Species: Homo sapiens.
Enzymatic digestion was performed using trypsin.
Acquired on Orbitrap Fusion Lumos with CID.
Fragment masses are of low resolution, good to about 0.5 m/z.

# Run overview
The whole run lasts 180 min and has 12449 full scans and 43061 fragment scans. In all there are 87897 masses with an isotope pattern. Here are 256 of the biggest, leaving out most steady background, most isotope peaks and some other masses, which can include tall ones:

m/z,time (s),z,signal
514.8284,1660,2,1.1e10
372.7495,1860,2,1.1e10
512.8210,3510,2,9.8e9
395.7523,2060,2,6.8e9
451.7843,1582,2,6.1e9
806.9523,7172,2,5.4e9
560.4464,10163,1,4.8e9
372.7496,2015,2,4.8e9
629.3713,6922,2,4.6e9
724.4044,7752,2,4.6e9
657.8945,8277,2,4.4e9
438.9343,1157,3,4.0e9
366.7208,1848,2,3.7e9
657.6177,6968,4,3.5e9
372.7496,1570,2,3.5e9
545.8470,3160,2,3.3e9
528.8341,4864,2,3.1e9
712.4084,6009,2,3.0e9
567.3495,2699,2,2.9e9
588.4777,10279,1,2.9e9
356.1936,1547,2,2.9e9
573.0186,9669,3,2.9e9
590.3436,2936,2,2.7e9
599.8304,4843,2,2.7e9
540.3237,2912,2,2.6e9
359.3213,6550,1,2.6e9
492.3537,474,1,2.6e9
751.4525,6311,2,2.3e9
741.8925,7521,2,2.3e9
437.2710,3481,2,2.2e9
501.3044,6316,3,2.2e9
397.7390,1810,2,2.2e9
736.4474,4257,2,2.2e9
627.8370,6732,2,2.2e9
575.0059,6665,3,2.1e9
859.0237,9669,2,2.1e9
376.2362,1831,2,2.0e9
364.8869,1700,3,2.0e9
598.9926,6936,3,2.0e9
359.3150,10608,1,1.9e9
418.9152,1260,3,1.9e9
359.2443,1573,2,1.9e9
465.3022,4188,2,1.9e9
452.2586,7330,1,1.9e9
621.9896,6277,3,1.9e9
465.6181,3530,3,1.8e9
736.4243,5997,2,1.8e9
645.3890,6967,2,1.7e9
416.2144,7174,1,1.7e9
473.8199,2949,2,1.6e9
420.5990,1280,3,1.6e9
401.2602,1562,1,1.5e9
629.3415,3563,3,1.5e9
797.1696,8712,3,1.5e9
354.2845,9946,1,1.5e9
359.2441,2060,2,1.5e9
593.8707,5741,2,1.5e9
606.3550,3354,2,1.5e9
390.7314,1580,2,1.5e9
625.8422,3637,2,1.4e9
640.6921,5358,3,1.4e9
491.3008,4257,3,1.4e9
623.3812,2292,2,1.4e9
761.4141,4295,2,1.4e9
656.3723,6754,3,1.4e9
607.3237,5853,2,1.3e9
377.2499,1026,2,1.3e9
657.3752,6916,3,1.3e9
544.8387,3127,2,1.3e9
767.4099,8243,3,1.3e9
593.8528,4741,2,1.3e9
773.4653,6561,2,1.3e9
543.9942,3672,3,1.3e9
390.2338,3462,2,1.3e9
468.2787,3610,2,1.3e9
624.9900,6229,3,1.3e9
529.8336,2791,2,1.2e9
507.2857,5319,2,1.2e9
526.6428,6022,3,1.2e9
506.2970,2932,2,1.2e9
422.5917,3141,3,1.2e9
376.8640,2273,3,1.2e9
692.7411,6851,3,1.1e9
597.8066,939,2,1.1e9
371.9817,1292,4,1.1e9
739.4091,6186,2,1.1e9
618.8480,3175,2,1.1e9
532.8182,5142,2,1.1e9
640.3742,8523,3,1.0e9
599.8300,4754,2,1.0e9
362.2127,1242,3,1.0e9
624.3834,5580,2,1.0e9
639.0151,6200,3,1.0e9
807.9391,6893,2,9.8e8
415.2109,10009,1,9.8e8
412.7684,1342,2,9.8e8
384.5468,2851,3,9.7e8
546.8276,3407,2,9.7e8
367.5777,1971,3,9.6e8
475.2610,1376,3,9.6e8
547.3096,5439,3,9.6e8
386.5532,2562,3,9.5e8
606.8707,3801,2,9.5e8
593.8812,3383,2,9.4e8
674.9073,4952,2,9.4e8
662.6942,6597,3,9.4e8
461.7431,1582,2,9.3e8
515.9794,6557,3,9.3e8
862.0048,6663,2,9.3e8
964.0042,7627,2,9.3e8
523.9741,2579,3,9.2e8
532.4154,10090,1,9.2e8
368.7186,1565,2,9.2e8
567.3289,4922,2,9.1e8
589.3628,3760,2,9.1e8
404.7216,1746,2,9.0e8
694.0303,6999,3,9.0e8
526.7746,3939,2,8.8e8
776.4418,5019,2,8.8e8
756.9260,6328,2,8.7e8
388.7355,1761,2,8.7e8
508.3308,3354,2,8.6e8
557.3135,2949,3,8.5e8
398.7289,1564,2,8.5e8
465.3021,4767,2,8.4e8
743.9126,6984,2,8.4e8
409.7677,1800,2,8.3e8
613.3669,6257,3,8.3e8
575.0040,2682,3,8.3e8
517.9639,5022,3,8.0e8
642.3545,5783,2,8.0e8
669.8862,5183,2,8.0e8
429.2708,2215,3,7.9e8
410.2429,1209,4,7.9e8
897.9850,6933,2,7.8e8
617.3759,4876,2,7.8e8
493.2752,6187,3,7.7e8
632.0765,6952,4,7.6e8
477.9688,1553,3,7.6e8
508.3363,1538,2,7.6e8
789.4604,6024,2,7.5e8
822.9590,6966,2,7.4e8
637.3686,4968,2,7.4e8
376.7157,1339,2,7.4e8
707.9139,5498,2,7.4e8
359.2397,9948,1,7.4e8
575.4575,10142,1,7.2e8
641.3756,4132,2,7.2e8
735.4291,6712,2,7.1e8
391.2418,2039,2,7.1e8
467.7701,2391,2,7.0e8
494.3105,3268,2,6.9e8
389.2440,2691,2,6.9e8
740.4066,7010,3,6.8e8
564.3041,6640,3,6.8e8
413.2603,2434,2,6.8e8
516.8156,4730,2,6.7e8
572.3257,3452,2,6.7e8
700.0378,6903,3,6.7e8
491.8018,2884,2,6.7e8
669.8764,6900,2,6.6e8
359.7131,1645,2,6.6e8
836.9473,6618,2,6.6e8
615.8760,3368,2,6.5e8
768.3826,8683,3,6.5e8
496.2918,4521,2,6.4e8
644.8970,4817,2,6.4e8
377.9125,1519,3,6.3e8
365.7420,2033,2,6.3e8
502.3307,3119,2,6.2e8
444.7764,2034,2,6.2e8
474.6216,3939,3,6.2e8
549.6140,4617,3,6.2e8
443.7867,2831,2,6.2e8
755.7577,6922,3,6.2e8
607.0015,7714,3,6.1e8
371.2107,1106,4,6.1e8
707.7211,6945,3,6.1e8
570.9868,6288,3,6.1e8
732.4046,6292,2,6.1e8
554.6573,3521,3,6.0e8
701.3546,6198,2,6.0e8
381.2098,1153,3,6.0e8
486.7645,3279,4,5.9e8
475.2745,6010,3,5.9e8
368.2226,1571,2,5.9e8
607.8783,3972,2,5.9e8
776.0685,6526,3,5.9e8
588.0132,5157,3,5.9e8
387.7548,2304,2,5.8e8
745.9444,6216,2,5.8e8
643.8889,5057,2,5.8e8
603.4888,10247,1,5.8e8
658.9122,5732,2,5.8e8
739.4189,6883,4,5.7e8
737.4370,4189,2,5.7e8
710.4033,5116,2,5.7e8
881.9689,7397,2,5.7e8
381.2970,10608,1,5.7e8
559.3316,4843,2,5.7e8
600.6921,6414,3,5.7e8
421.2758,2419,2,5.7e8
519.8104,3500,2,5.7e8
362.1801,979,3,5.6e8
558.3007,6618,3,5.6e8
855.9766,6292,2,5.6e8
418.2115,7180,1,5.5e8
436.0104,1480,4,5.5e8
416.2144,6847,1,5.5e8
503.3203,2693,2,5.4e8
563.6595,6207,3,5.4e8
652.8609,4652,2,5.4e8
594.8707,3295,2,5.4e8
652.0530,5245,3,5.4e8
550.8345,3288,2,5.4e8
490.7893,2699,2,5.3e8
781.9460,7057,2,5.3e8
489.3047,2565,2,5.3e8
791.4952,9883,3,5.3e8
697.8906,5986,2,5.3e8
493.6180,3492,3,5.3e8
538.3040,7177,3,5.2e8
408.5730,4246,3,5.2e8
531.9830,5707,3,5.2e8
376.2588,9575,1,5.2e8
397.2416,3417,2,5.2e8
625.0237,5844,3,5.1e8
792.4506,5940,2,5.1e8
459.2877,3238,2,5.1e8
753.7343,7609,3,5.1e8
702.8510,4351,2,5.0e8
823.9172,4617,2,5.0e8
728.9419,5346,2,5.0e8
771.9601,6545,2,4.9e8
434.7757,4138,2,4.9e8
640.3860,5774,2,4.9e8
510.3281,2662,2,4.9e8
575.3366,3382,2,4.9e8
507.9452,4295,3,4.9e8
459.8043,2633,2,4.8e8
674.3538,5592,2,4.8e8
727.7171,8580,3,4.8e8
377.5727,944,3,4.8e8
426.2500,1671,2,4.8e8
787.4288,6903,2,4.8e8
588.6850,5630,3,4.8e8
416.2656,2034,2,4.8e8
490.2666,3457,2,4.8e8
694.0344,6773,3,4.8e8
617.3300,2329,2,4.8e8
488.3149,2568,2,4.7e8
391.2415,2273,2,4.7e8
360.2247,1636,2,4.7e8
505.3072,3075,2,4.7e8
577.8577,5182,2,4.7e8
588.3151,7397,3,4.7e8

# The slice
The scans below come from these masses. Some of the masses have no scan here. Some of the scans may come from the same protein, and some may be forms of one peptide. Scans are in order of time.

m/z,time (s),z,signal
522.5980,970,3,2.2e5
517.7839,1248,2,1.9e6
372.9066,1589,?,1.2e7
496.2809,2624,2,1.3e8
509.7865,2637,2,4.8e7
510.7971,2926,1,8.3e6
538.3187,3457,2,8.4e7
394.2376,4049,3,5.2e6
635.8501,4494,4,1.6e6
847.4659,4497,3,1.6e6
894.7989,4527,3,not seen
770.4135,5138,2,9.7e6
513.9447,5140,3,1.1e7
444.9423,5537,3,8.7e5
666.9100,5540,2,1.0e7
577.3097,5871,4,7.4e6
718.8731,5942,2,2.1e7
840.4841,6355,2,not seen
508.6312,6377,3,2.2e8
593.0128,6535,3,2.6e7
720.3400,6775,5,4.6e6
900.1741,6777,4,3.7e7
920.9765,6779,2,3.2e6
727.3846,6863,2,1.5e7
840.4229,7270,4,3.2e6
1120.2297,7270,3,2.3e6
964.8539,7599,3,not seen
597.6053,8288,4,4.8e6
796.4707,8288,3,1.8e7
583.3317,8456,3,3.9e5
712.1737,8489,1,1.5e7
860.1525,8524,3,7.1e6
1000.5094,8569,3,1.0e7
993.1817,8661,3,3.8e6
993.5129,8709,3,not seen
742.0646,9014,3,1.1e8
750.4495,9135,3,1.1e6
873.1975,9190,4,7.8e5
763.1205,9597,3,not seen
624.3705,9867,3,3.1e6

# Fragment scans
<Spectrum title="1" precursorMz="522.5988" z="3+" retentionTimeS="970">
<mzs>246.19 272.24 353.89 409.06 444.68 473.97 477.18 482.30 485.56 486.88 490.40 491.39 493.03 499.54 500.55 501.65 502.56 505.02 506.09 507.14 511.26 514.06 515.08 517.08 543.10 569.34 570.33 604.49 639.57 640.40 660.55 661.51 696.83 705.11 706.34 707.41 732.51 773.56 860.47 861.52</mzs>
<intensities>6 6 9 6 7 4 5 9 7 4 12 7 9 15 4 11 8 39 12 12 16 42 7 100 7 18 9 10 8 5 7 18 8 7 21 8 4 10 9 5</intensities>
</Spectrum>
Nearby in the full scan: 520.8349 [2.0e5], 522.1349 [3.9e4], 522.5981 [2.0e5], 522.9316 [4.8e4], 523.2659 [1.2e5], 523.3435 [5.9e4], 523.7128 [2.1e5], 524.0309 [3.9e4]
Matches:
  (tmt)-EMNQQHSGHIR (confidence 0.99)
From: DNA excision repair protein ERCC-5 (ERCC5, P28715)
Peak assignments: [(706.34, "y6"), (569.34, "y5"), (499.54, "b6^2"), (490.40, "b6-H2O^2 or b2"), (604.49, "y10^2"), (482.30, "y4"), (570.33, "y5 isotope"), (353.89, "y6^2"), (860.47, "b5"), (707.41, "y6 isotope"), (861.52, "b5 isotope"), (732.51, "b4")]

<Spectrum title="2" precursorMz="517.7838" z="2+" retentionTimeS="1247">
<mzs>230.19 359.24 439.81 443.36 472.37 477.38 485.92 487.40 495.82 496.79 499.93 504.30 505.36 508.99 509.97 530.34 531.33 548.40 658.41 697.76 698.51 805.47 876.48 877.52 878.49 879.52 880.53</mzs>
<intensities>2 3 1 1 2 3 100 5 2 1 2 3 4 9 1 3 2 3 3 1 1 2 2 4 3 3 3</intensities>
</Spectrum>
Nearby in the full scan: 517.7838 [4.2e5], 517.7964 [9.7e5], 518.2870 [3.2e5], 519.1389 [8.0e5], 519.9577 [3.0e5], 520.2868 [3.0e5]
Matches:
  (tmt)-M(ox)QNALGR (confidence 0.90)
From: Polypeptide N-acetylgalactosaminyltransferase 5 (GALNT5, Q7Z7M9)
Peak assignments: [(508.99, "p-H2O^2"), (487.40, "b2-H2O"), (505.36, "b2"), (530.34, "y5"), (477.38, "a2"), (658.41, "y6")]

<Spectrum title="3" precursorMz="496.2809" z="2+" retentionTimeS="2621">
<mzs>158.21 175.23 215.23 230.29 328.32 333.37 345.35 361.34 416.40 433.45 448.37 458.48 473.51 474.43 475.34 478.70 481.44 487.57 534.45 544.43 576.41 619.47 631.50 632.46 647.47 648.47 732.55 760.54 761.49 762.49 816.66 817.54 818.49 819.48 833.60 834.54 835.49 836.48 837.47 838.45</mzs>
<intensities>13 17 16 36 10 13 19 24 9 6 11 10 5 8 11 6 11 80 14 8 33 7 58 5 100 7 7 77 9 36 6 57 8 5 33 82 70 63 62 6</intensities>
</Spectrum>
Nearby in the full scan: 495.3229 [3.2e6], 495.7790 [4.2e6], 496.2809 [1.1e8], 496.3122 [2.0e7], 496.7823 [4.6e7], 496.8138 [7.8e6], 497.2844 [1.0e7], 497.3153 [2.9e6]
Matches:
  (tmt)-MSQALGR (confidence 0.99)
From: ATP-binding cassette sub-family D member 3 (ABCD3, P28288)
Peak assignments: [(647.47, "b4"), (487.57, "p-H2O^2"), (760.54, "b5"), (631.50, "y6"), (817.54, "b6"), (576.41, "b3"), (361.34, "b1"), (345.35, "y3"), (175.23, "y1"), (215.23, "y2-NH3"), (158.21, "y1-NH3"), (333.37, "a1"), (448.37, "b2"), (328.32, "y3-NH3"), (416.40, "y4"), (761.49, "b5 isotope"), (544.43, "y5"), (818.49, "b6 isotope"), (648.47, "b4 isotope"), (619.47, "a4"), (732.55, "a5"), (632.46, "y6 isotope")]

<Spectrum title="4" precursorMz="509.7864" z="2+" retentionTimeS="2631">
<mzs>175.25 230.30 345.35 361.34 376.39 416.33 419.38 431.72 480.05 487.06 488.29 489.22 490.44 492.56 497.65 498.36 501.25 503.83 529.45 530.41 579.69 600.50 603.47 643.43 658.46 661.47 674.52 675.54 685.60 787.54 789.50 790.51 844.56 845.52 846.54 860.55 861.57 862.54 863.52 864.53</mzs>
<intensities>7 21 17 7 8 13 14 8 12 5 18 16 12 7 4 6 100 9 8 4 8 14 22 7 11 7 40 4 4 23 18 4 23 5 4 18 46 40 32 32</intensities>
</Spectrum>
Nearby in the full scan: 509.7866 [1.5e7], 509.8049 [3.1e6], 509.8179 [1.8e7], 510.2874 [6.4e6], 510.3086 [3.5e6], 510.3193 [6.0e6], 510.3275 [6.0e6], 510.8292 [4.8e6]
Matches:
  (tmt)-MQNALGR (confidence 0.99)
From: Polypeptide N-acetylgalactosaminyltransferase 5 (GALNT5, Q7Z7M9)
Peak assignments: [(501.25, "p-H2O^2"), (674.52, "b4"), (787.54, "b5"), (844.56, "b6"), (603.47, "b3"), (345.35, "y3"), (416.33, "y4"), (658.46, "y6"), (361.34, "b1"), (175.25, "y1"), (845.52, "b6 isotope"), (675.54, "b4 isotope")]

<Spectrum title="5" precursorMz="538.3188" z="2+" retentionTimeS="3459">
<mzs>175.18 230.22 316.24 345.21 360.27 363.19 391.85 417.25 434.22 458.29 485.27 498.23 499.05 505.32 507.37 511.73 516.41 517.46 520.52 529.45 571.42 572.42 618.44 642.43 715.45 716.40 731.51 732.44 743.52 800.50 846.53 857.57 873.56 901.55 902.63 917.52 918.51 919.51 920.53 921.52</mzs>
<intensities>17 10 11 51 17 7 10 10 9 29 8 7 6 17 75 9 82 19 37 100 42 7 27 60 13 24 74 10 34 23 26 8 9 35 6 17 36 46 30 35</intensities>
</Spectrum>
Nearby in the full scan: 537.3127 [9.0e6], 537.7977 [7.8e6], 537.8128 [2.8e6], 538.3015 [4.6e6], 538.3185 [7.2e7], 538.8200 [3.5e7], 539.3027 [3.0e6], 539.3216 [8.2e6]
Matches:
  (tmt)-DLLATGTR (confidence 0.99)
From: Kinesin-like protein KIFC1 (KIFC1, Q9BW19)
Peak assignments: [(529.45, "p-H2O^2"), (731.51, "y7"), (642.43, "b4"), (345.21, "b1"), (571.42, "b3"), (901.55, "b7"), (743.52, "b5"), (458.29, "b2"), (618.44, "y6"), (800.50, "b6"), (505.32, "y5"), (175.18, "y1"), (316.24, "y3-NH3"), (417.25, "y4-NH3"), (732.44, "y7 isotope"), (434.22, "y4"), (873.56, "a7"), (572.42, "b3 isotope"), (902.63, "b7 isotope")]

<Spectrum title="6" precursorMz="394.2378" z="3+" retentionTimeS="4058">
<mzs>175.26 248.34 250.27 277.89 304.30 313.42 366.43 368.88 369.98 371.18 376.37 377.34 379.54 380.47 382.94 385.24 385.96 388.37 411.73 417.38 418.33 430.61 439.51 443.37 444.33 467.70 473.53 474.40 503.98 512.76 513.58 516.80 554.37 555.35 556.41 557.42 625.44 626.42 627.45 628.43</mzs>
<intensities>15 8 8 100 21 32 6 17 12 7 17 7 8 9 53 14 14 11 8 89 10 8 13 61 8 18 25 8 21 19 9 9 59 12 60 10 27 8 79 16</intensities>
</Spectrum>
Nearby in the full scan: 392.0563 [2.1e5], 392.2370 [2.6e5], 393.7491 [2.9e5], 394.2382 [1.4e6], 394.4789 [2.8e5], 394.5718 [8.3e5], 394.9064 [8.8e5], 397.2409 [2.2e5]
Matches:
  (tmt)-GGVLAHLER (confidence 0.99)
From: Centromere protein O (CENPO, Q9BU64)
Peak assignments: [(277.89, "y4^2"), (417.38, "y3"), (627.45, "b5"), (443.37, "b3"), (556.41, "b4"), (554.37, "y4"), (382.94, "b6^2"), (313.42, "y5^2"), (625.44, "y5"), (304.30, "y2"), (503.98, "b8^2"), (628.43, "b5 isotope"), (175.26, "y1"), (439.51, "b7^2"), (555.35, "y4 isotope"), (388.37, "p-H2O^3"), (418.33, "y3 isotope"), (557.42, "b4 isotope"), (626.42, "y5 isotope"), (444.33, "b3 isotope")]

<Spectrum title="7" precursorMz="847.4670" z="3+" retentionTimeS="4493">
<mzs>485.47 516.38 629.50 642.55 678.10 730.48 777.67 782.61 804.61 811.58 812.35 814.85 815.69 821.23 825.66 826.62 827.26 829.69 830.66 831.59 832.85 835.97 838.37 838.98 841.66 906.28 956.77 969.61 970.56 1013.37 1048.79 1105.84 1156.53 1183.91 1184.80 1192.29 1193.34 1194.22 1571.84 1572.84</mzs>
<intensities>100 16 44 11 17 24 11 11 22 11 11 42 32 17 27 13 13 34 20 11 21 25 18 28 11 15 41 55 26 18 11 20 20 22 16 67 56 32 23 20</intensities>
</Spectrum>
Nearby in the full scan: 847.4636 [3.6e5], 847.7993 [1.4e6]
Matches:
  (tmt)-TNAITLGSAQAGQEPGPGEK(tmt)R (confidence 0.99)
From: Ras-related protein Rab-25 (RAB25, P57735)
Peak assignments: [(485.47, "y7^2"), (969.61, "y7"), (629.50, "b11^2 or b4"), (956.77, "y17^2"), (730.48, "b5"), (1571.84, "b14"), (1183.91, "b20^2"), (1105.84, "y20^2"), (1572.84, "b14 isotope"), (1013.37, "y18^2"), (821.23, "y14^2"), (678.10, "y11^2"), (516.38, "b3"), (906.28, "y16^2"), (1048.79, "y19^2"), (841.66, "p-H2O^3"), (642.55, "y10^2"), (777.67, "y13^2 or b14-H2O^2")]

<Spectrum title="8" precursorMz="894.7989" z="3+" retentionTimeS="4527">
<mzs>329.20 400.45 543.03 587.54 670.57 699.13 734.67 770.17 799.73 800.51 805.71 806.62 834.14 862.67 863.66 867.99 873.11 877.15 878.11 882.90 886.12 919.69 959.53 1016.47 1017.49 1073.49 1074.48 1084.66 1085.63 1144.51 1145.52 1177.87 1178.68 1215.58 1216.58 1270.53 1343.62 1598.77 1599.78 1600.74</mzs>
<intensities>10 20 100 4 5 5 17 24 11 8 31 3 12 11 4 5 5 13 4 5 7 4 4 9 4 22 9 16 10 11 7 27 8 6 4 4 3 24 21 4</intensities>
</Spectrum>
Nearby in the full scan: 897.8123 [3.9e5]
Matches:
  (tmt)-K(tmt)PDLGDPGTGAAAGGGGSSGGLDGPR (confidence 0.99)
From: PAN2-PAN3 deadenylation complex subunit PAN3 (PAN3, Q58A45)
Peak assignments: [(543.03, "b6^2"), (805.71, "b13^2"), (1177.87, "b23^2"), (1598.77, "y20"), (770.17, "b12^2"), (1073.49, "y13"), (1599.78, "y20 isotope"), (400.45, "b3^2"), (734.67, "b11^2"), (1084.66, "b6"), (877.15, "y22-H2O^2"), (834.14, "b14^2"), (862.67, "b15^2"), (799.73, "y20^2"), (1144.51, "y14"), (1085.63, "b6 isotope"), (329.20, "y3"), (1074.48, "y13 isotope"), (1016.47, "y12"), (886.12, "y22^2"), (1145.52, "y14 isotope"), (1215.58, "y15"), (670.57, "b9^2"), (699.13, "b10^2"), (1216.58, "y15 isotope"), (587.54, "b1"), (959.53, "y11"), (1017.49, "y12 isotope"), (919.69, "b17^2"), (1343.62, "y17")]

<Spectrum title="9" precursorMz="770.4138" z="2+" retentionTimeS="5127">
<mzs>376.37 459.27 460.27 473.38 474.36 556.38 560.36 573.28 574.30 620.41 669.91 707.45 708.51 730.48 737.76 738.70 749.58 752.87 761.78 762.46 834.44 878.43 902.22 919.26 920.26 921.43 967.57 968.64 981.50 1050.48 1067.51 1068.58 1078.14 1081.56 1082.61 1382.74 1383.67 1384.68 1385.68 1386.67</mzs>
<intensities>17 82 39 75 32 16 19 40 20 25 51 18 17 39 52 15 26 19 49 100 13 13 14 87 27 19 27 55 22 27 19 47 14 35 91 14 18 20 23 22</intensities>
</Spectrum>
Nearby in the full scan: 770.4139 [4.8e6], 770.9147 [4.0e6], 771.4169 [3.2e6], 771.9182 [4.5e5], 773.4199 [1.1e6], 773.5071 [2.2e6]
Matches:
  (tmt)-NDNPYSFPK(tmt) (confidence 0.99)
From: Polypeptide N-acetylgalactosaminyltransferase 5 (GALNT5, Q7Z7M9)
Peak assignments: [(459.27, "b2"), (473.38, "y2"), (761.78, "p-H2O^2"), (573.28, "b3"), (1081.56, "y7"), (474.36, "y2 isotope"), (967.57, "y6"), (1050.48, "b7-NH3"), (620.41, "y3"), (574.30, "b3 isotope"), (1067.51, "b7"), (707.45, "y4"), (376.37, "y1"), (556.38, "b3-NH3")]

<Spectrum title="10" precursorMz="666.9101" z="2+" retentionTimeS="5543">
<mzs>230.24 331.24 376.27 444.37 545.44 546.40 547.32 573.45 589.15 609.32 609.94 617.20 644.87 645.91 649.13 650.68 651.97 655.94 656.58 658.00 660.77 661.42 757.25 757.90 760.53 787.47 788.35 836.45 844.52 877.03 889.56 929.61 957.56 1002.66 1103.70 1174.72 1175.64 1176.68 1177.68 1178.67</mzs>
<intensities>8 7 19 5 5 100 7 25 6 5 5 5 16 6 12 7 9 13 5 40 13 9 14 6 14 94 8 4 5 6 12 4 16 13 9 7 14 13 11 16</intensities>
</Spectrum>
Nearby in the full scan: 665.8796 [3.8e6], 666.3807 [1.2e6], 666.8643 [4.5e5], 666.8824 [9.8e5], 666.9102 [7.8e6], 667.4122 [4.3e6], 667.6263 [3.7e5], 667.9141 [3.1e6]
Matches:
  (tmt)-TIEVDGIK(tmt) (confidence 0.99)
From: Ras-related protein Rab-15 (RAB15, P59190)
Peak assignments: [(546.40, "y3"), (787.47, "b5"), (658.00, "p-H2O^2"), (573.45, "b3"), (376.27, "y1"), (957.56, "b7"), (760.53, "y5"), (1002.66, "y7"), (889.56, "y6"), (661.42, "y4"), (788.35, "b5 isotope"), (547.32, "y3 isotope"), (331.24, "b1"), (444.37, "b2"), (545.44, "a3"), (844.52, "b6"), (929.61, "a7")]

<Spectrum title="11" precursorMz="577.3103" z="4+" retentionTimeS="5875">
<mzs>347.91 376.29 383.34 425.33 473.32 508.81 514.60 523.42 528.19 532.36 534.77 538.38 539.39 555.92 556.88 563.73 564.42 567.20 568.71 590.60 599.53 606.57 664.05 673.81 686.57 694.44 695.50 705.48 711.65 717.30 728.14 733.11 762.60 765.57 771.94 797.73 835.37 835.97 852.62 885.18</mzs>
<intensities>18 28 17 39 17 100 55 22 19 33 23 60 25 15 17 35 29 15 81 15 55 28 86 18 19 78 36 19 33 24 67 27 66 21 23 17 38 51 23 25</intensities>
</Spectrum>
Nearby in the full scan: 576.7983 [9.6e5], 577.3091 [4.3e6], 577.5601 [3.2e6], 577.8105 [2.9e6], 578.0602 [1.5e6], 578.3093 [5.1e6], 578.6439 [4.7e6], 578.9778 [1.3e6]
Matches:
  (tmt)-GFGVDHGQVAEQSAGVLHLR (confidence 0.99)
From: Malonyl-CoA decarboxylase, mitochondrial (MLYCD, O95822)
Peak assignments: [(664.05, "b11^2"), (694.44, "y6"), (728.14, "b12^2"), (538.38, "y4"), (514.60, "b8^2"), (599.53, "b10^2"), (425.33, "y3"), (835.37, "b15^2"), (695.50, "y6 isotope"), (563.73, "b9^2"), (711.65, "b19^3"), (733.11, "y14^2"), (885.18, "b16^2"), (539.39, "y4 isotope"), (534.77, "y15^3"), (852.62, "y8"), (765.57, "y7"), (705.48, "b5"), (347.91, "y6^2"), (473.32, "b3-H2O"), (383.34, "y7^2")]

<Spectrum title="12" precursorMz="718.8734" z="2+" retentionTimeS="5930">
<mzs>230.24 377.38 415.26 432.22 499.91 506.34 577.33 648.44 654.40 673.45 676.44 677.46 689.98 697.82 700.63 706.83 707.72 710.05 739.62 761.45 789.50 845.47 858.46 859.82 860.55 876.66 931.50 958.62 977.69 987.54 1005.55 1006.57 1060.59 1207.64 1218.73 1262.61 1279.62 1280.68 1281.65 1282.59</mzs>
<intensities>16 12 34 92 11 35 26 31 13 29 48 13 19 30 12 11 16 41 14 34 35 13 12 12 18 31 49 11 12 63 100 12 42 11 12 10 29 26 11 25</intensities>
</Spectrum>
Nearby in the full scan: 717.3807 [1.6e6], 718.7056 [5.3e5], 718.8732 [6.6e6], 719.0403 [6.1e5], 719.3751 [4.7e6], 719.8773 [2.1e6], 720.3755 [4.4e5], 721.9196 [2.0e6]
Matches:
  (tmt)-FEAVLSEPC(cam)R (confidence 0.99)
From: Midasin (MDN1, Q9NU22)
Peak assignments: [(1005.55, "b7"), (432.22, "y3"), (987.54, "b7-H2O"), (931.50, "y8"), (676.44, "b4"), (1060.59, "y9"), (710.05, "p-H2O^2"), (506.34, "b2"), (789.50, "b5"), (761.45, "y6"), (415.26, "y3-NH3"), (648.44, "y5"), (876.66, "b6"), (577.33, "b3"), (860.55, "y7"), (677.46, "b4 isotope"), (1006.57, "b7 isotope"), (377.38, "b1"), (858.46, "b6-H2O"), (1262.61, "b9")]

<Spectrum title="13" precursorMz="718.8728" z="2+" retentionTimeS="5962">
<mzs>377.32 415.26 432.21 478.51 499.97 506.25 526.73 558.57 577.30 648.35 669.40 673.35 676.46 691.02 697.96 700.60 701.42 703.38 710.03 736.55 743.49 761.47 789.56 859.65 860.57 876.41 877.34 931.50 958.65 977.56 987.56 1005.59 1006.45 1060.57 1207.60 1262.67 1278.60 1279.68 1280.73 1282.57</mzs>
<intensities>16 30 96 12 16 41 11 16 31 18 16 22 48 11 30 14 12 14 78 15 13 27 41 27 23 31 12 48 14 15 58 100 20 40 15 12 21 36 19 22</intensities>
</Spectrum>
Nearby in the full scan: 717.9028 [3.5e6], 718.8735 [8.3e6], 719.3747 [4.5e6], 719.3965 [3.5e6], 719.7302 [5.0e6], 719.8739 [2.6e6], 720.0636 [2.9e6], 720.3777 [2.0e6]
Same precursor as scan 12. Recurring here: that scan's b6, b7, b9, y3, y5, y6, y8 and y9.
Matches:
  (tmt)-FEAVLSEPC(cam)R (confidence 0.99)
From: Midasin (MDN1, Q9NU22)
Peak assignments: [(1005.59, "b7"), (432.21, "y3"), (710.03, "p-H2O^2"), (987.56, "b7-H2O"), (676.46, "b4"), (931.50, "y8"), (789.56, "b5"), (506.25, "b2"), (1060.57, "y9"), (876.41, "b6"), (577.30, "b3"), (415.26, "y3-NH3"), (761.47, "y6"), (1006.45, "b7 isotope"), (648.35, "y5"), (377.32, "b1"), (977.56, "a7"), (743.49, "y6-H2O"), (877.34, "b6 isotope"), (1262.67, "b9")]

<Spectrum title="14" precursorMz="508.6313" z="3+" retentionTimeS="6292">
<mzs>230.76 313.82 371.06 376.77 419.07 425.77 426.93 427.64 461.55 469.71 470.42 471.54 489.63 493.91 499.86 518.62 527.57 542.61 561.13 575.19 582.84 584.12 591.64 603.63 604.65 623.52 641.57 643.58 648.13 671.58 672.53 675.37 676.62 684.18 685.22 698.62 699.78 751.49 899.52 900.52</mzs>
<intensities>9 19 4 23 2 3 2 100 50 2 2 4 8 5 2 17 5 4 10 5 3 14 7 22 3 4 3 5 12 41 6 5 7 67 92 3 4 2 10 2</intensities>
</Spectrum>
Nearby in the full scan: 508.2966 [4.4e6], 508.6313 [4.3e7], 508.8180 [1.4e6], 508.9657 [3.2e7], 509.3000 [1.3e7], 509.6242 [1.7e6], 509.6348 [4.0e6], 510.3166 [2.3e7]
Matches:
  (tmt)-LQAEIDNIK(tmt) plus a sodium ion in place of a proton (+21.982 Da), site not determined (confidence 0.90)
From: Keratin, type II cytoskeletal 7 (KRT7, P08729) (or a close relative)
Peak assignments: [(427.64, "y5^2"), (461.55, "b6^2"), (671.58, "b4"), (603.63, "y3"), (518.62, "b7^2 or y7-H2O^2"), (489.63, "y2"), (591.64, "y8^2"), (672.53, "b4 isotope"), (575.19, "b8^2"), (527.57, "y7^2"), (371.06, "y4^2"), (542.61, "b3"), (604.65, "y3 isotope")]

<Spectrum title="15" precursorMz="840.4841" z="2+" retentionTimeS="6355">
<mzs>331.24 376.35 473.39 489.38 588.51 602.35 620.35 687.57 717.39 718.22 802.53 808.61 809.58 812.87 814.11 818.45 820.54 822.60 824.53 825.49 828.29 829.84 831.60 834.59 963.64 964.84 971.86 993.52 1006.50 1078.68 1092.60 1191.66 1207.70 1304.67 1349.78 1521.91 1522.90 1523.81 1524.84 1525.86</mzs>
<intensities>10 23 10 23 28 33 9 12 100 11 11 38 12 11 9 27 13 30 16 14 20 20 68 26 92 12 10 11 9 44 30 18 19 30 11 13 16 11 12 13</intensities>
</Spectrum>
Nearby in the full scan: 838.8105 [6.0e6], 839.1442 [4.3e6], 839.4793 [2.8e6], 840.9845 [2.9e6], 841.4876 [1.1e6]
Matches:
  (tmt)-TAAEN(deam)EFVVLK(tmt) (confidence 0.99)
From: Keratin, type II cytoskeletal 7 (KRT7, P08729) (or a close relative)
Peak assignments: [(717.39, "b5"), (963.64, "y6"), (831.60, "p-H2O^2"), (1078.68, "y7"), (602.35, "b4"), (1092.60, "b8"), (1304.67, "b10"), (588.51, "y3"), (818.45, "a6"), (834.59, "y5"), (489.38, "y2"), (376.35, "y1"), (1207.70, "y8"), (1191.66, "b9"), (964.84, "y6 isotope"), (687.57, "y4"), (993.52, "b7"), (1349.78, "y10"), (718.22, "b5 isotope"), (473.39, "b3"), (331.24, "b1")]

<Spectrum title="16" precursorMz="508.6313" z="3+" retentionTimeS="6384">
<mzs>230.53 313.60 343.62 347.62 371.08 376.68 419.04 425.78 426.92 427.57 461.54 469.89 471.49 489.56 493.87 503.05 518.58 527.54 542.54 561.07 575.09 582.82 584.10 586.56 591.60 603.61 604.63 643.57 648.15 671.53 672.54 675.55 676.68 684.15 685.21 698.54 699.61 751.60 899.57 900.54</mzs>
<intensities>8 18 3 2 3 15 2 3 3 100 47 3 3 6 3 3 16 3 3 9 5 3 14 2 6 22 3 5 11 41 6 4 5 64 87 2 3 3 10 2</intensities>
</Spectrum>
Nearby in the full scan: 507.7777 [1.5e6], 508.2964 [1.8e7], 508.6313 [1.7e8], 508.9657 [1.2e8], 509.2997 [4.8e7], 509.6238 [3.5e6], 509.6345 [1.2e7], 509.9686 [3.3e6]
The same precursor as scan 14, but 2 min later. Shared peaks include that scan's b6^2, b8^2, y2, y3, y4^2, y5^2, y7^2 and y8^2.
Matches:
  (tmt)-LQAEIDNIK(tmt) + a sodium ion in place of a proton (+21.982 Da) (site open) (confidence 0.90)
From: Keratin, type II cytoskeletal 7 (KRT7, P08729) (or a close relative)
Peak assignments: [(427.57, "y5^2"), (461.54, "b6^2"), (671.53, "b4"), (603.61, "y3"), (518.58, "b7^2 or y7-H2O^2"), (489.56, "y2"), (672.54, "b4 isotope"), (591.60, "y8^2"), (575.09, "b8^2"), (527.54, "y7^2"), (542.54, "b3"), (371.08, "y4^2"), (604.63, "y3 isotope")]

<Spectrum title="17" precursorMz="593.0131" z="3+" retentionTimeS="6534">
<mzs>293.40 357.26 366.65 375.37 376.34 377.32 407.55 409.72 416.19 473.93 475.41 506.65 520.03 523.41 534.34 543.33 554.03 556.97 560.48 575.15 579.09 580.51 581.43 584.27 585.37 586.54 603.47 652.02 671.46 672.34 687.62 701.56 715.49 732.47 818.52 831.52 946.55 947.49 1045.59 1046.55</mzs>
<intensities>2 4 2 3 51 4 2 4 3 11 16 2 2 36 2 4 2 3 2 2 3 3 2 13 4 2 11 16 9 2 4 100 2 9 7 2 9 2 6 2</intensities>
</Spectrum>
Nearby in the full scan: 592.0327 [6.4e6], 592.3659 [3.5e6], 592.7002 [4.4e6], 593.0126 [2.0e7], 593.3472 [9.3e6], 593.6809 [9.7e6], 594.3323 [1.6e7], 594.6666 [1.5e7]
Matches:
  (tmt)-EQLAFQVEQVK(tmt) (confidence 0.99)
From: Huntingtin-interacting protein 1-related protein (HIP1R, O75146)
Peak assignments: [(701.56, "b10^2"), (376.34, "y1"), (523.41, "b7^2"), (652.02, "b9^2"), (475.41, "y2"), (603.47, "y3"), (473.93, "b6^2"), (732.47, "y4"), (671.46, "b4"), (946.55, "b6"), (818.52, "b5"), (1045.59, "b7"), (377.32, "y1 isotope"), (409.72, "b5^2"), (580.51, "y8-H2O^2"), (831.52, "y5"), (947.49, "b6 isotope"), (715.49, "y4-NH3"), (1046.55, "b7 isotope"), (554.03, "y7^2"), (672.34, "b4 isotope")]

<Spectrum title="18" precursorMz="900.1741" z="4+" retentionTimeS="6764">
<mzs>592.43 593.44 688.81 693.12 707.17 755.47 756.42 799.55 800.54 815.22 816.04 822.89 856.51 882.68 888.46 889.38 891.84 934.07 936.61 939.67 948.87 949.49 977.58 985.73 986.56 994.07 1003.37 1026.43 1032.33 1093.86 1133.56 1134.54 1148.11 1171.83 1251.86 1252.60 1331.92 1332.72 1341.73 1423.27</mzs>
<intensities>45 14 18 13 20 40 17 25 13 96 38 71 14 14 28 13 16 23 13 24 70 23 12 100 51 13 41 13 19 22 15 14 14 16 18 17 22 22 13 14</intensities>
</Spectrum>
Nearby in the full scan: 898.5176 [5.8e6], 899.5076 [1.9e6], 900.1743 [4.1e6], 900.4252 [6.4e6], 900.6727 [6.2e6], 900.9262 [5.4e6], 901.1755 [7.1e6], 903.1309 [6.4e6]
Matches:
  (tmt)-IQNTLHC(cam)C(cam)GVTDYRDWTDTNYYSEK(tmt) (confidence 0.90)
From: Tetraspanin-6 (TSPAN6, O43657)
Peak assignments: [(985.73, "y13^2"), (815.22, "b12^2"), (948.87, "b21^3"), (592.43, "y3"), (755.47, "y4"), (799.55, "b5"), (934.07, "y20^3"), (1093.86, "y15^2"), (1331.92, "y19^2 or b20-H2O^2"), (707.17, "b10^2"), (1032.33, "b15^2 or y6"), (1251.86, "y18^2"), (756.42, "y4 isotope"), (1171.83, "y17^2"), (1133.56, "y7"), (593.44, "y3 isotope"), (800.54, "b5 isotope"), (936.61, "b6")]

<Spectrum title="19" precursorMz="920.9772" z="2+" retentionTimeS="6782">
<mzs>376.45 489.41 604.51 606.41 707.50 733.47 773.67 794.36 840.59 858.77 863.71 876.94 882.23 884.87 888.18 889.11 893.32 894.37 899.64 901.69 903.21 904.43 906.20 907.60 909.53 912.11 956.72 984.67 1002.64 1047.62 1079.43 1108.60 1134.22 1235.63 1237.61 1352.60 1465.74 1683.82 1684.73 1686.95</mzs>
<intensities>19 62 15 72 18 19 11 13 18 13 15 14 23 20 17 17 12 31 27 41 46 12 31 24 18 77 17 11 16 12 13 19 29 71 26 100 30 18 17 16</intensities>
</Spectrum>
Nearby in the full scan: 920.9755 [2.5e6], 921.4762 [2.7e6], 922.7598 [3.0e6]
Matches:
  (tmt)-NFDTSQWEDIK(tmt) (confidence 0.99)
From: E3 ubiquitin-protein ligase TRIM13 (TRIM13, O60858)
Peak assignments: [(1352.60, "b9"), (912.11, "p-H2O^2"), (606.41, "b3"), (1235.63, "y8"), (489.41, "y2"), (1465.74, "b10"), (1237.61, "b8"), (376.45, "y1"), (733.47, "y4"), (1108.60, "b7"), (707.50, "b4"), (604.51, "y3"), (794.36, "b5"), (1047.62, "y6")]

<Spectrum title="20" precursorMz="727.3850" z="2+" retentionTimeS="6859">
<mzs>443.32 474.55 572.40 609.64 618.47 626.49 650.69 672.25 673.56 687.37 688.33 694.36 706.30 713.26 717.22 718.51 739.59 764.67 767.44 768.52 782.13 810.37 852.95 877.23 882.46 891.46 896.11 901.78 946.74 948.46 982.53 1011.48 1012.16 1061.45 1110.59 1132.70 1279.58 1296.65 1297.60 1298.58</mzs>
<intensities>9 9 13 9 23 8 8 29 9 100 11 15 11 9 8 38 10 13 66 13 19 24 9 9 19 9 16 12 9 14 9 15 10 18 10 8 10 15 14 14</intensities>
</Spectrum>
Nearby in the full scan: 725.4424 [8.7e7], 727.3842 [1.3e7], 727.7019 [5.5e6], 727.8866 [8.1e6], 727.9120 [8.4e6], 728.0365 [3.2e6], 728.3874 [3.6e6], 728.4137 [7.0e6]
Matches:
  (tmt)-NVEDGFGIAFR (confidence 0.99)
From: Zinc finger FYVE domain-containing protein 26 (ZFYVE26, Q68DK2)
Peak assignments: [(687.37, "b4"), (767.44, "y7"), (718.51, "p-H2O^2"), (882.46, "y8"), (1061.45, "b8"), (1011.48, "y9"), (948.46, "b7"), (768.52, "y7 isotope"), (572.40, "b3"), (688.33, "b4 isotope"), (1279.58, "b10"), (1110.59, "y10"), (891.46, "b6"), (443.32, "b2"), (1132.70, "b9")]

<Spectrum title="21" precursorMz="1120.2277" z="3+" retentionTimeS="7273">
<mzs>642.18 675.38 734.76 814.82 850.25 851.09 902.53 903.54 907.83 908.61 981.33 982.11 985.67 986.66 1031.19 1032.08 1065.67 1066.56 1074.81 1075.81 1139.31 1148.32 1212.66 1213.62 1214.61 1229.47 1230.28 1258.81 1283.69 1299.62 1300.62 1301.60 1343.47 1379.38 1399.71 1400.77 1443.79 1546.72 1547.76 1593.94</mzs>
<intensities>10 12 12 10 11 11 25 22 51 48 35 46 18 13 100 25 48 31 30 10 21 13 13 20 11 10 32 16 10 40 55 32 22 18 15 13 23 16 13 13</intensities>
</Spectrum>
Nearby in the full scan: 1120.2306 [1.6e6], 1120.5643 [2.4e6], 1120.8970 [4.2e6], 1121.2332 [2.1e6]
Matches:
  (tmt)-EK(tmt)TPAPAEGQC(cam)ADFVSFYGGLAETAQR (confidence 0.99)
From: Malonyl-CoA decarboxylase, mitochondrial (MLYCD, O95822)
Peak assignments: [(907.83, "b13^2"), (1065.67, "y10"), (1299.62, "y12"), (981.33, "b14^2"), (1066.56, "y10 isotope"), (902.53, "y9"), (985.67, "b5"), (986.66, "b5 isotope"), (1212.66, "y11"), (675.38, "y6"), (734.76, "b10^2"), (850.25, "b12^2"), (642.18, "b8^2"), (814.82, "b11^2"), (1229.47, "b18^2")]

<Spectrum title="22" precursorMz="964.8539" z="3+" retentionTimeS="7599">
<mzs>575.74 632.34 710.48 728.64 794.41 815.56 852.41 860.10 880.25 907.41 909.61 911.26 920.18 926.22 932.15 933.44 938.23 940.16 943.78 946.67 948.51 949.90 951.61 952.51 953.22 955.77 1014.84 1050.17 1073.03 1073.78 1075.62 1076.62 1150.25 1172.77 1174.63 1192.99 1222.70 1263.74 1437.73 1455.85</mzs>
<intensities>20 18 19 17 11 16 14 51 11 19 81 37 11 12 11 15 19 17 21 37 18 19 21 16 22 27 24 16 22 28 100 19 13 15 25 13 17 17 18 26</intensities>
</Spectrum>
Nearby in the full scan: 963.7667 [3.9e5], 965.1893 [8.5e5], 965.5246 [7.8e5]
Matches:
  (tmt)-EGETPPAPAALSSPLAVPALSASSLSSR (confidence 0.90)
From: Zinc finger protein 692 (ZNF692, Q9BU19)
Peak assignments: [(1075.62, "y11 or y23^2"), (909.61, "b17^2"), (860.10, "b16^2"), (911.26, "b7"), (1455.85, "y15"), (1174.63, "y12"), (907.41, "y9 or y19^2"), (1437.73, "b13"), (728.64, "y15^2"), (1263.74, "b11 or b25-H2O^2"), (815.56, "y17^2 or b15-H2O^2"), (1050.17, "b20^2"), (1172.77, "b23^2"), (794.41, "y8")]

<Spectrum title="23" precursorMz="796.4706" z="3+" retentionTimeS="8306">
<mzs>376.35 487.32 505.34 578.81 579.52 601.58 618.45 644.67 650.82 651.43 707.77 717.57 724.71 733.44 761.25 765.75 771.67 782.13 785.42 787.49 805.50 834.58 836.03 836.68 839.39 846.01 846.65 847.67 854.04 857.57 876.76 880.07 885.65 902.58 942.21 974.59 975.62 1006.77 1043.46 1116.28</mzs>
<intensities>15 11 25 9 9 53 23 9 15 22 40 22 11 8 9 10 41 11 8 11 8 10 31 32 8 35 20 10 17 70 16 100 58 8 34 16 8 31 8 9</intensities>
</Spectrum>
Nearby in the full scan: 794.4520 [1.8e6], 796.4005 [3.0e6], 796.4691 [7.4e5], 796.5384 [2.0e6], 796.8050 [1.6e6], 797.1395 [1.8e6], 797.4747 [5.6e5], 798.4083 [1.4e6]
Matches:
  (tmt)-K(tmt)QEEIDVIQEVLEK(tmt) (confidence 0.99)
From: Midasin (MDN1, Q9NU22)
Peak assignments: [(885.65, "b11^2"), (601.58, "b6^2"), (771.67, "b9^2"), (707.77, "b8^2 or y10^2"), (942.21, "b12^2"), (836.03, "b10^2"), (1006.77, "b13^2"), (505.34, "y2"), (618.45, "y3"), (717.57, "y4"), (846.65, "y5"), (974.59, "y6"), (876.76, "b11-H2O^2"), (650.82, "b7^2"), (376.35, "y1"), (487.32, "y2-H2O or b4^2"), (847.67, "y5 isotope"), (975.62, "y6 isotope")]

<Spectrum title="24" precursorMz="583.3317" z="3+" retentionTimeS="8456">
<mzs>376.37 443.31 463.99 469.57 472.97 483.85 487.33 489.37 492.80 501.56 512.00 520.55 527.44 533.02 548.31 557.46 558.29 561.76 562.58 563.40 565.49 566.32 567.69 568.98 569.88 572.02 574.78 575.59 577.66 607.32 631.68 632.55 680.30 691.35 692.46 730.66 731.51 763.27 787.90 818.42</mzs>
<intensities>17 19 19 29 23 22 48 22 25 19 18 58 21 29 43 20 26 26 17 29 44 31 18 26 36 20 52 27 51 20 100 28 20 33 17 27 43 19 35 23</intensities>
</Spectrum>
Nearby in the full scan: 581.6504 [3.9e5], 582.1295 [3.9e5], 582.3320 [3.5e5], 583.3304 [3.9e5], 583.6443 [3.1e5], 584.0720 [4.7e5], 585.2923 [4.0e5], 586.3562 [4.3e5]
Matches:
  (tmt)-EEEIITLQQFLR (confidence 0.90)
From: Zinc finger protein basonuclin-2 (BNC2, Q6ZN30)
Peak assignments: [(520.55, "b7-H2O^2"), (577.66, "p-H2O^3"), (787.90, "b11^2"), (691.35, "y5"), (563.40, "y4"), (472.97, "b6^2"), (463.99, "b6-H2O^2"), (692.46, "y5 isotope")]

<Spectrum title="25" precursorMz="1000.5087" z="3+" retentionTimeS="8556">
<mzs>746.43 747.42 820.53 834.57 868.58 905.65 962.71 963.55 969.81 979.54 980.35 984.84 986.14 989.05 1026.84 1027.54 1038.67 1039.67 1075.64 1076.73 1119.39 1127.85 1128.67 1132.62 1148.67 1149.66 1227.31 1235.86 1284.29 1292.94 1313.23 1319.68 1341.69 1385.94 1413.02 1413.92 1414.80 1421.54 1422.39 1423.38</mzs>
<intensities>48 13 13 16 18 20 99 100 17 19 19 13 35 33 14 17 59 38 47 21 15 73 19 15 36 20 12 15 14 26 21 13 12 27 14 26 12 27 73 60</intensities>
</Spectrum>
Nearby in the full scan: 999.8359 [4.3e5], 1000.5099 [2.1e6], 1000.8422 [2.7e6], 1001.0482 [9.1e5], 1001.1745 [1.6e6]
Matches:
  (tmt)-WNTDNTLGTEIAIEDQIC(cam)QGLK(tmt) + a sodium ion in place of a proton (+21.982 Da) (site open) (confidence 0.40)
From: Non-selective voltage-gated ion channel VDAC2 (VDAC2, P45880), if the peptide is right
Peak assignments: [(1127.85, "y18^2"), (746.43, "b4"), (1075.64, "y7"), (1292.94, "y21^2"), (1076.73, "y7 isotope"), (834.57, "y5"), (1235.86, "y20^2"), (1026.84, "b16^2"), (747.42, "b4 isotope"), (1341.69, "y9")]

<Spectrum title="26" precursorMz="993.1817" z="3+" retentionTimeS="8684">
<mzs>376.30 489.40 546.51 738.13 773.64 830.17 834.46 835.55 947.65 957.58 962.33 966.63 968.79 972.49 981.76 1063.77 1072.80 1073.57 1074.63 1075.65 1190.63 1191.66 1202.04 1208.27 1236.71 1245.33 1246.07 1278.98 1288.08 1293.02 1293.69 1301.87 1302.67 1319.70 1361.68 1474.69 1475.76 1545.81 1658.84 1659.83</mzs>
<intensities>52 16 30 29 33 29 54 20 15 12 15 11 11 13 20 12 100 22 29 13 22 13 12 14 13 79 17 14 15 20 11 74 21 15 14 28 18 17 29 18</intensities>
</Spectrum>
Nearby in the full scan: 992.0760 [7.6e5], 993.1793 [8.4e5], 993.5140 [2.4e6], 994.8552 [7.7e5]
Matches:
  (tmt)-WNTDNTLGTEIAIEDQIC(cam)QGLK(tmt) (confidence 0.99)
From: Non-selective voltage-gated ion channel VDAC2 (VDAC2, P45880)
Peak assignments: [(1072.80, "b17^2"), (1245.33, "b20^2"), (1301.87, "b21^2"), (834.46, "y5"), (376.30, "y1"), (773.64, "b12^2"), (546.51, "y3"), (1074.63, "b7"), (1658.84, "b13"), (738.13, "b11^2"), (830.17, "b13^2"), (1474.69, "b11"), (1190.63, "y8"), (835.55, "y5 isotope"), (1659.83, "b13 isotope"), (1475.76, "b11 isotope"), (1545.81, "b12"), (489.40, "y2"), (947.65, "y6"), (1319.70, "y9"), (1361.68, "b10"), (1075.65, "y7"), (1191.66, "y8 isotope"), (1063.77, "b17-H2O^2")]

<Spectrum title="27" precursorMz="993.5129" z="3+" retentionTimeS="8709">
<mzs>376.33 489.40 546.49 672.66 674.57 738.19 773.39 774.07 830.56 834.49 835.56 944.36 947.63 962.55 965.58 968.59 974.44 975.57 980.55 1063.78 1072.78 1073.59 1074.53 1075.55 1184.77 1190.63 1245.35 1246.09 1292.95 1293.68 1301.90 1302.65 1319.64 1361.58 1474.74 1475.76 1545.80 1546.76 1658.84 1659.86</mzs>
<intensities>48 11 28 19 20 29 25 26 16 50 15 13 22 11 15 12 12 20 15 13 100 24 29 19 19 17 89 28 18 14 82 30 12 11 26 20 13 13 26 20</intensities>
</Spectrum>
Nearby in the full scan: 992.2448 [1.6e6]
Matches:
  (tmt)-WNTDNTLGTEIAIEDQIC(cam)QGLK(tmt) with an M+1 precursor (confidence 0.45)
  (tmt)-WNTDN(deam)TLGTEIAIEDQIC(cam)QGLK(tmt) (confidence 0.20)
  (tmt)-WN(deam)TDNTLGTEIAIEDQIC(cam)QGLK(tmt) (confidence 0.20)
From: Non-selective voltage-gated ion channel VDAC2 (VDAC2, P45880)
Peak assignments for the leading candidate: [(1072.78, "b17^2"), (1245.35, "b20^2"), (1301.90, "b21^2"), (834.49, "y5"), (376.33, "y1"), (1074.53, "b7"), (738.19, "b11^2"), (546.49, "y3"), (1474.74, "b11"), (1658.84, "b13"), (773.39, "b12^2"), (947.63, "y6"), (1475.76, "b11 isotope"), (1659.86, "b13 isotope"), (674.57, "y4"), (1190.63, "y8"), (835.56, "y5 isotope"), (1063.78, "b17-H2O^2"), (1546.76, "b12 isotope"), (1545.80, "b12"), (1319.64, "y9"), (1361.58, "b10"), (489.40, "y2")]

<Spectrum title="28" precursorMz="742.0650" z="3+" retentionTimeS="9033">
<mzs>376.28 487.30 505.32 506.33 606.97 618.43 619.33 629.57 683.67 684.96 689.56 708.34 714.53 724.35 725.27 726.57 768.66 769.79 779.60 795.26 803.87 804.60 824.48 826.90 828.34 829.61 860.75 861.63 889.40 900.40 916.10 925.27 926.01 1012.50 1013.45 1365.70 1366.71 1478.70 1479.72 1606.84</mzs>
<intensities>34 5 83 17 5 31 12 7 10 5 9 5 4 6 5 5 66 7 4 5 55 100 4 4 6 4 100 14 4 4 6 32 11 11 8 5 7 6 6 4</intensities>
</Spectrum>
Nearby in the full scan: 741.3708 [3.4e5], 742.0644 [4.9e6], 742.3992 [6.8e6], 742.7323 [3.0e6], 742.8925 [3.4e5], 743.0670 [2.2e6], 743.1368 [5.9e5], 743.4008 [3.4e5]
Matches: not identified

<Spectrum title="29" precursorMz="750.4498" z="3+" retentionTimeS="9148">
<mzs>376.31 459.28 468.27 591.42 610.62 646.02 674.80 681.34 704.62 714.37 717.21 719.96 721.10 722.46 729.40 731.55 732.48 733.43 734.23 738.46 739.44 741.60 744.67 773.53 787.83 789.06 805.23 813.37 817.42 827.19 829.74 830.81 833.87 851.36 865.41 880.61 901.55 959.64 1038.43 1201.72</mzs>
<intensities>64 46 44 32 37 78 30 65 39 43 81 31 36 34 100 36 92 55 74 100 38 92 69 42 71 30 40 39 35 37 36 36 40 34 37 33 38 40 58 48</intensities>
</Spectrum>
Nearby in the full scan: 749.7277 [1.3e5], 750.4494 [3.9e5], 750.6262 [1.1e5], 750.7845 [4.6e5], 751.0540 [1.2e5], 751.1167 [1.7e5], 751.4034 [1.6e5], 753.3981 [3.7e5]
Matches:
  (tmt)-LVIVGHSLGGGAAALLATMLR (confidence 0.99)
From: Diacylglycerol lipase-beta (DAGLB, Q8NCG7)
Peak assignments: [(717.21, "b14^2"), (646.02, "b12^2"), (744.67, "p-H2O^3"), (681.34, "b13^2"), (1038.43, "b20^2"), (1201.72, "y13"), (773.53, "b15^2"), (959.64, "y9"), (704.62, "y6"), (610.62, "b11^2"), (817.42, "y7"), (591.42, "y5")]

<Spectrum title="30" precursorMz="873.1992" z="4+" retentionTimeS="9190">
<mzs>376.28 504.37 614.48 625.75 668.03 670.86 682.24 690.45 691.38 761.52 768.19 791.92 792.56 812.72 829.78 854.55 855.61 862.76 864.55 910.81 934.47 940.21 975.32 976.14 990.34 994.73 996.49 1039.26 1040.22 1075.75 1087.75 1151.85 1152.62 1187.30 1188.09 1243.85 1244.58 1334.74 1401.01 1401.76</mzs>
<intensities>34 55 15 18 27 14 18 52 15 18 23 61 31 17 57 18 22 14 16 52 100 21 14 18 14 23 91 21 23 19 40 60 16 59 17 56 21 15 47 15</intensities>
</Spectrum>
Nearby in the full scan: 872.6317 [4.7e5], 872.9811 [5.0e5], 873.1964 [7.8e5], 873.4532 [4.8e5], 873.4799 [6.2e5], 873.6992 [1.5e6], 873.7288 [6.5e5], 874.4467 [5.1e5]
Matches:
  (tmt)-QIEQMQSLISDAEERGEQALQDAWQK(tmt) (confidence 0.90)
From: Keratin, type II cytoskeletal 1b (KRT77, Q7Z794) (or a close relative)
Peak assignments: [(1151.85, "b18^2"), (1187.30, "b19^2"), (1243.85, "b20^2"), (504.37, "y2"), (690.45, "y3"), (1401.01, "b23^2"), (1087.75, "b17^2"), (376.28, "y1"), (994.73, "y15^2 or b15^2"), (761.52, "y4"), (691.38, "y3 isotope")]

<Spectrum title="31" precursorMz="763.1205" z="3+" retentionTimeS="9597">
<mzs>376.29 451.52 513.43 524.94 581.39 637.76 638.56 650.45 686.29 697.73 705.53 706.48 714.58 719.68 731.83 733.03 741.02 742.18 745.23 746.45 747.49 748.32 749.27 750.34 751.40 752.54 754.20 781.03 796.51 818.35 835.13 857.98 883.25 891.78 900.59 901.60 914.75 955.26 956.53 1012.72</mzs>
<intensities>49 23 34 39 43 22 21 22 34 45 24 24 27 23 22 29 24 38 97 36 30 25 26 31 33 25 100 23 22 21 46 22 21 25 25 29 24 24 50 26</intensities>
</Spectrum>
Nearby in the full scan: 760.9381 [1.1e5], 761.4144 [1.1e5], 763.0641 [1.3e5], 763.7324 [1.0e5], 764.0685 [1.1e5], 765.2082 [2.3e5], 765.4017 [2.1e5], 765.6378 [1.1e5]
Matches:
  (tmt)-NSSLAGAAFLLLC(cam)LLHK(tmt) with an M+1 precursor (confidence 0.40)
  (tmt)-LM(ox)SERIK(tmt)SNQIHK(tmt) (confidence 0.10)
More than one peptide fits the precursor and some of the fragments.
From: ATP-binding cassette sub-family D member 3 (ABCD3, P28288), if the peptide is right
Peak assignments for the leading candidate: [(956.53, "b16^2"), (376.29, "y1"), (581.39, "b10^2"), (524.94, "b9^2"), (513.43, "y2"), (901.60, "b8"), (1012.72, "y6"), (451.52, "b8^2")]

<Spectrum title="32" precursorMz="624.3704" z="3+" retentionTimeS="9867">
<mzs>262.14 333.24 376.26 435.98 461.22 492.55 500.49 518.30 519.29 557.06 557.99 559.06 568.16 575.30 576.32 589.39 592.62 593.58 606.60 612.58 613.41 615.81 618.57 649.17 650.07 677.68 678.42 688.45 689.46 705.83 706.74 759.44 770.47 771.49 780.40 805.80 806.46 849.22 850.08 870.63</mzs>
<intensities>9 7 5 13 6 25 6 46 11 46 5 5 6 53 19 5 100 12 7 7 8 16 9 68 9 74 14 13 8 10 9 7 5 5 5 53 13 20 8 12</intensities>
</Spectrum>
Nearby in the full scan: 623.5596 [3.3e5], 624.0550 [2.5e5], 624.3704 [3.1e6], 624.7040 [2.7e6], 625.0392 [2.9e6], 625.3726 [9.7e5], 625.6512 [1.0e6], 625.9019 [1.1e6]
Matches:
  (tmt)-MLLIAVLEAIGGQASR (confidence 0.99)
From: Importin-13 (IPO13, O94829)
Peak assignments: [(592.62, "b9^2"), (677.68, "b11^2"), (649.17, "b10^2"), (805.80, "b14^2"), (575.30, "y6"), (518.30, "y5"), (557.06, "b8^2"), (492.55, "y10-H2O^2 or b7^2"), (849.22, "b15^2"), (576.32, "y6 isotope"), (435.98, "y9-H2O^2 or b6^2"), (688.45, "y7"), (870.63, "b6"), (519.29, "y5 isotope"), (705.83, "b12^2"), (262.14, "y2"), (618.57, "p-H2O^3"), (689.46, "y7 isotope"), (759.44, "y8"), (461.22, "y4"), (771.49, "b5")]

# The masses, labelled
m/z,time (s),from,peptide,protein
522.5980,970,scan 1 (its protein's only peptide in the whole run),(tmt)-EMNQQHSGHIR,ERCC5 (rests on one peptide)
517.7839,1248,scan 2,(tmt)-M(ox)QNALGR,GALNT5
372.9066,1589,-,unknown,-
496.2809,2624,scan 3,(tmt)-MSQALGR,ABCD3
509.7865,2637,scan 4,(tmt)-MQNALGR,GALNT5
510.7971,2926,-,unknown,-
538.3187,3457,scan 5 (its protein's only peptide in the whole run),(tmt)-DLLATGTR,KIFC1 (rests on one peptide)
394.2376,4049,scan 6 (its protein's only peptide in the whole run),(tmt)-GGVLAHLER,CENPO (rests on one peptide)
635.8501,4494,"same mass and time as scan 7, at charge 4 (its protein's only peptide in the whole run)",(tmt)-TNAITLGSAQAGQEPGPGEK(tmt)R,RAB25 (rests on one peptide)
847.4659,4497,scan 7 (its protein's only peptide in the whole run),(tmt)-TNAITLGSAQAGQEPGPGEK(tmt)R,RAB25 (rests on one peptide)
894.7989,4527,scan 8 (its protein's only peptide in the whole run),(tmt)-K(tmt)PDLGDPGTGAAAGGGGSSGGLDGPR,PAN3 (rests on one peptide)
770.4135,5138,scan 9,(tmt)-NDNPYSFPK(tmt),GALNT5
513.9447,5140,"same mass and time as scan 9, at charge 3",(tmt)-NDNPYSFPK(tmt),GALNT5
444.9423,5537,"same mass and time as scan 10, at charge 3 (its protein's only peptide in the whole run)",(tmt)-TIEVDGIK(tmt),RAB15 (rests on one peptide)
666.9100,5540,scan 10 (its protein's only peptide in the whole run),(tmt)-TIEVDGIK(tmt),RAB15 (rests on one peptide)
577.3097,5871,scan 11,(tmt)-GFGVDHGQVAEQSAGVLHLR,MLYCD
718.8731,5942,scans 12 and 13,(tmt)-FEAVLSEPC(cam)R,MDN1
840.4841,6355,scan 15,(tmt)-TAAEN(deam)EFVVLK(tmt),KRT7 (or a close relative)
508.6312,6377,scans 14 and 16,(tmt)-LQAEIDNIK(tmt) with a sodium ion in place of a proton (+21.982 Da); the site is not settled,KRT7 (or a close relative)
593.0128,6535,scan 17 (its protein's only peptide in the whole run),(tmt)-EQLAFQVEQVK(tmt),HIP1R (rests on one peptide)
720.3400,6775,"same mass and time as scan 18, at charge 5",(tmt)-IQNTLHC(cam)C(cam)GVTDYRDWTDTNYYSEK(tmt),TSPAN6
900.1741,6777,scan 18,(tmt)-IQNTLHC(cam)C(cam)GVTDYRDWTDTNYYSEK(tmt),TSPAN6
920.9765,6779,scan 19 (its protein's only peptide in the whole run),(tmt)-NFDTSQWEDIK(tmt),TRIM13 (rests on one peptide)
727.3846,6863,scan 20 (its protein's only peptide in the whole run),(tmt)-NVEDGFGIAFR,ZFYVE26 (rests on one peptide)
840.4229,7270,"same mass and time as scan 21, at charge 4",(tmt)-EK(tmt)TPAPAEGQC(cam)ADFVSFYGGLAETAQR,MLYCD
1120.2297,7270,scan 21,(tmt)-EK(tmt)TPAPAEGQC(cam)ADFVSFYGGLAETAQR,MLYCD
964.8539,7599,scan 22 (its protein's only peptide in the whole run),(tmt)-EGETPPAPAALSSPLAVPALSASSLSSR,ZNF692 (rests on one peptide)
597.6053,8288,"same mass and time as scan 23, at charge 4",(tmt)-K(tmt)QEEIDVIQEVLEK(tmt),MDN1
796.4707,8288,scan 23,(tmt)-K(tmt)QEEIDVIQEVLEK(tmt),MDN1
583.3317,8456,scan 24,(tmt)-EEEIITLQQFLR,BNC2
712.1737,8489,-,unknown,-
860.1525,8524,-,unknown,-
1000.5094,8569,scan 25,"(tmt)-WNTDNTLGTEIAIEDQIC(cam)QGLK(tmt) plus a sodium ion in place of a proton (+21.982 Da), site not determined (only a guess)","VDAC2, if the peptide is right"
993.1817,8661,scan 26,(tmt)-WNTDNTLGTEIAIEDQIC(cam)QGLK(tmt),VDAC2
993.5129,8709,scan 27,(tmt)-WNTDNTLGTEIAIEDQIC(cam)QGLK(tmt) with an M+1 precursor (modification uncertain),VDAC2
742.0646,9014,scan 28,unknown,-
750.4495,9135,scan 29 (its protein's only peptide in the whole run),(tmt)-LVIVGHSLGGGAAALLATMLR,DAGLB (rests on one peptide)
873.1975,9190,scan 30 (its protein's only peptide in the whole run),(tmt)-QIEQMQSLISDAEERGEQALQDAWQK(tmt),KRT77 (or a close relative) (rests on one peptide)
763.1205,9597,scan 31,(tmt)-NSSLAGAAFLLLC(cam)LLHK(tmt) with an M+1 precursor (only a guess),"ABCD3, if the peptide is right"
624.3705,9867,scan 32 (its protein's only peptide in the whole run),(tmt)-MLLIAVLEAIGGQASR,IPO13 (rests on one peptide)

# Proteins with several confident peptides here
- Scans 2, 4 and 9: 2 peptides of Polypeptide N-acetylgalactosaminyltransferase 5 (GALNT5, Q7Z7M9). These scans cover residues 114-120 and 727-735 of its 940 residues.
- Scans 11 and 21: 2 peptides of Malonyl-CoA decarboxylase, mitochondrial (MLYCD, O95822). These scans cover residues 58-84 and 94-113 of its 493 residues.
- Scans 12, 13 and 23: 2 peptides of Midasin (MDN1, Q9NU22). These scans cover residues 1312-1325 and 3977-3986 of its 5596 residues.
- Scans 14, 15 and 16: 2 peptides of Keratin, type II cytoskeletal 7 (KRT7, P08729). These scans cover residues 188-198 and 318-326 of its 469 residues. 1 of the peptides could also come from a close relative.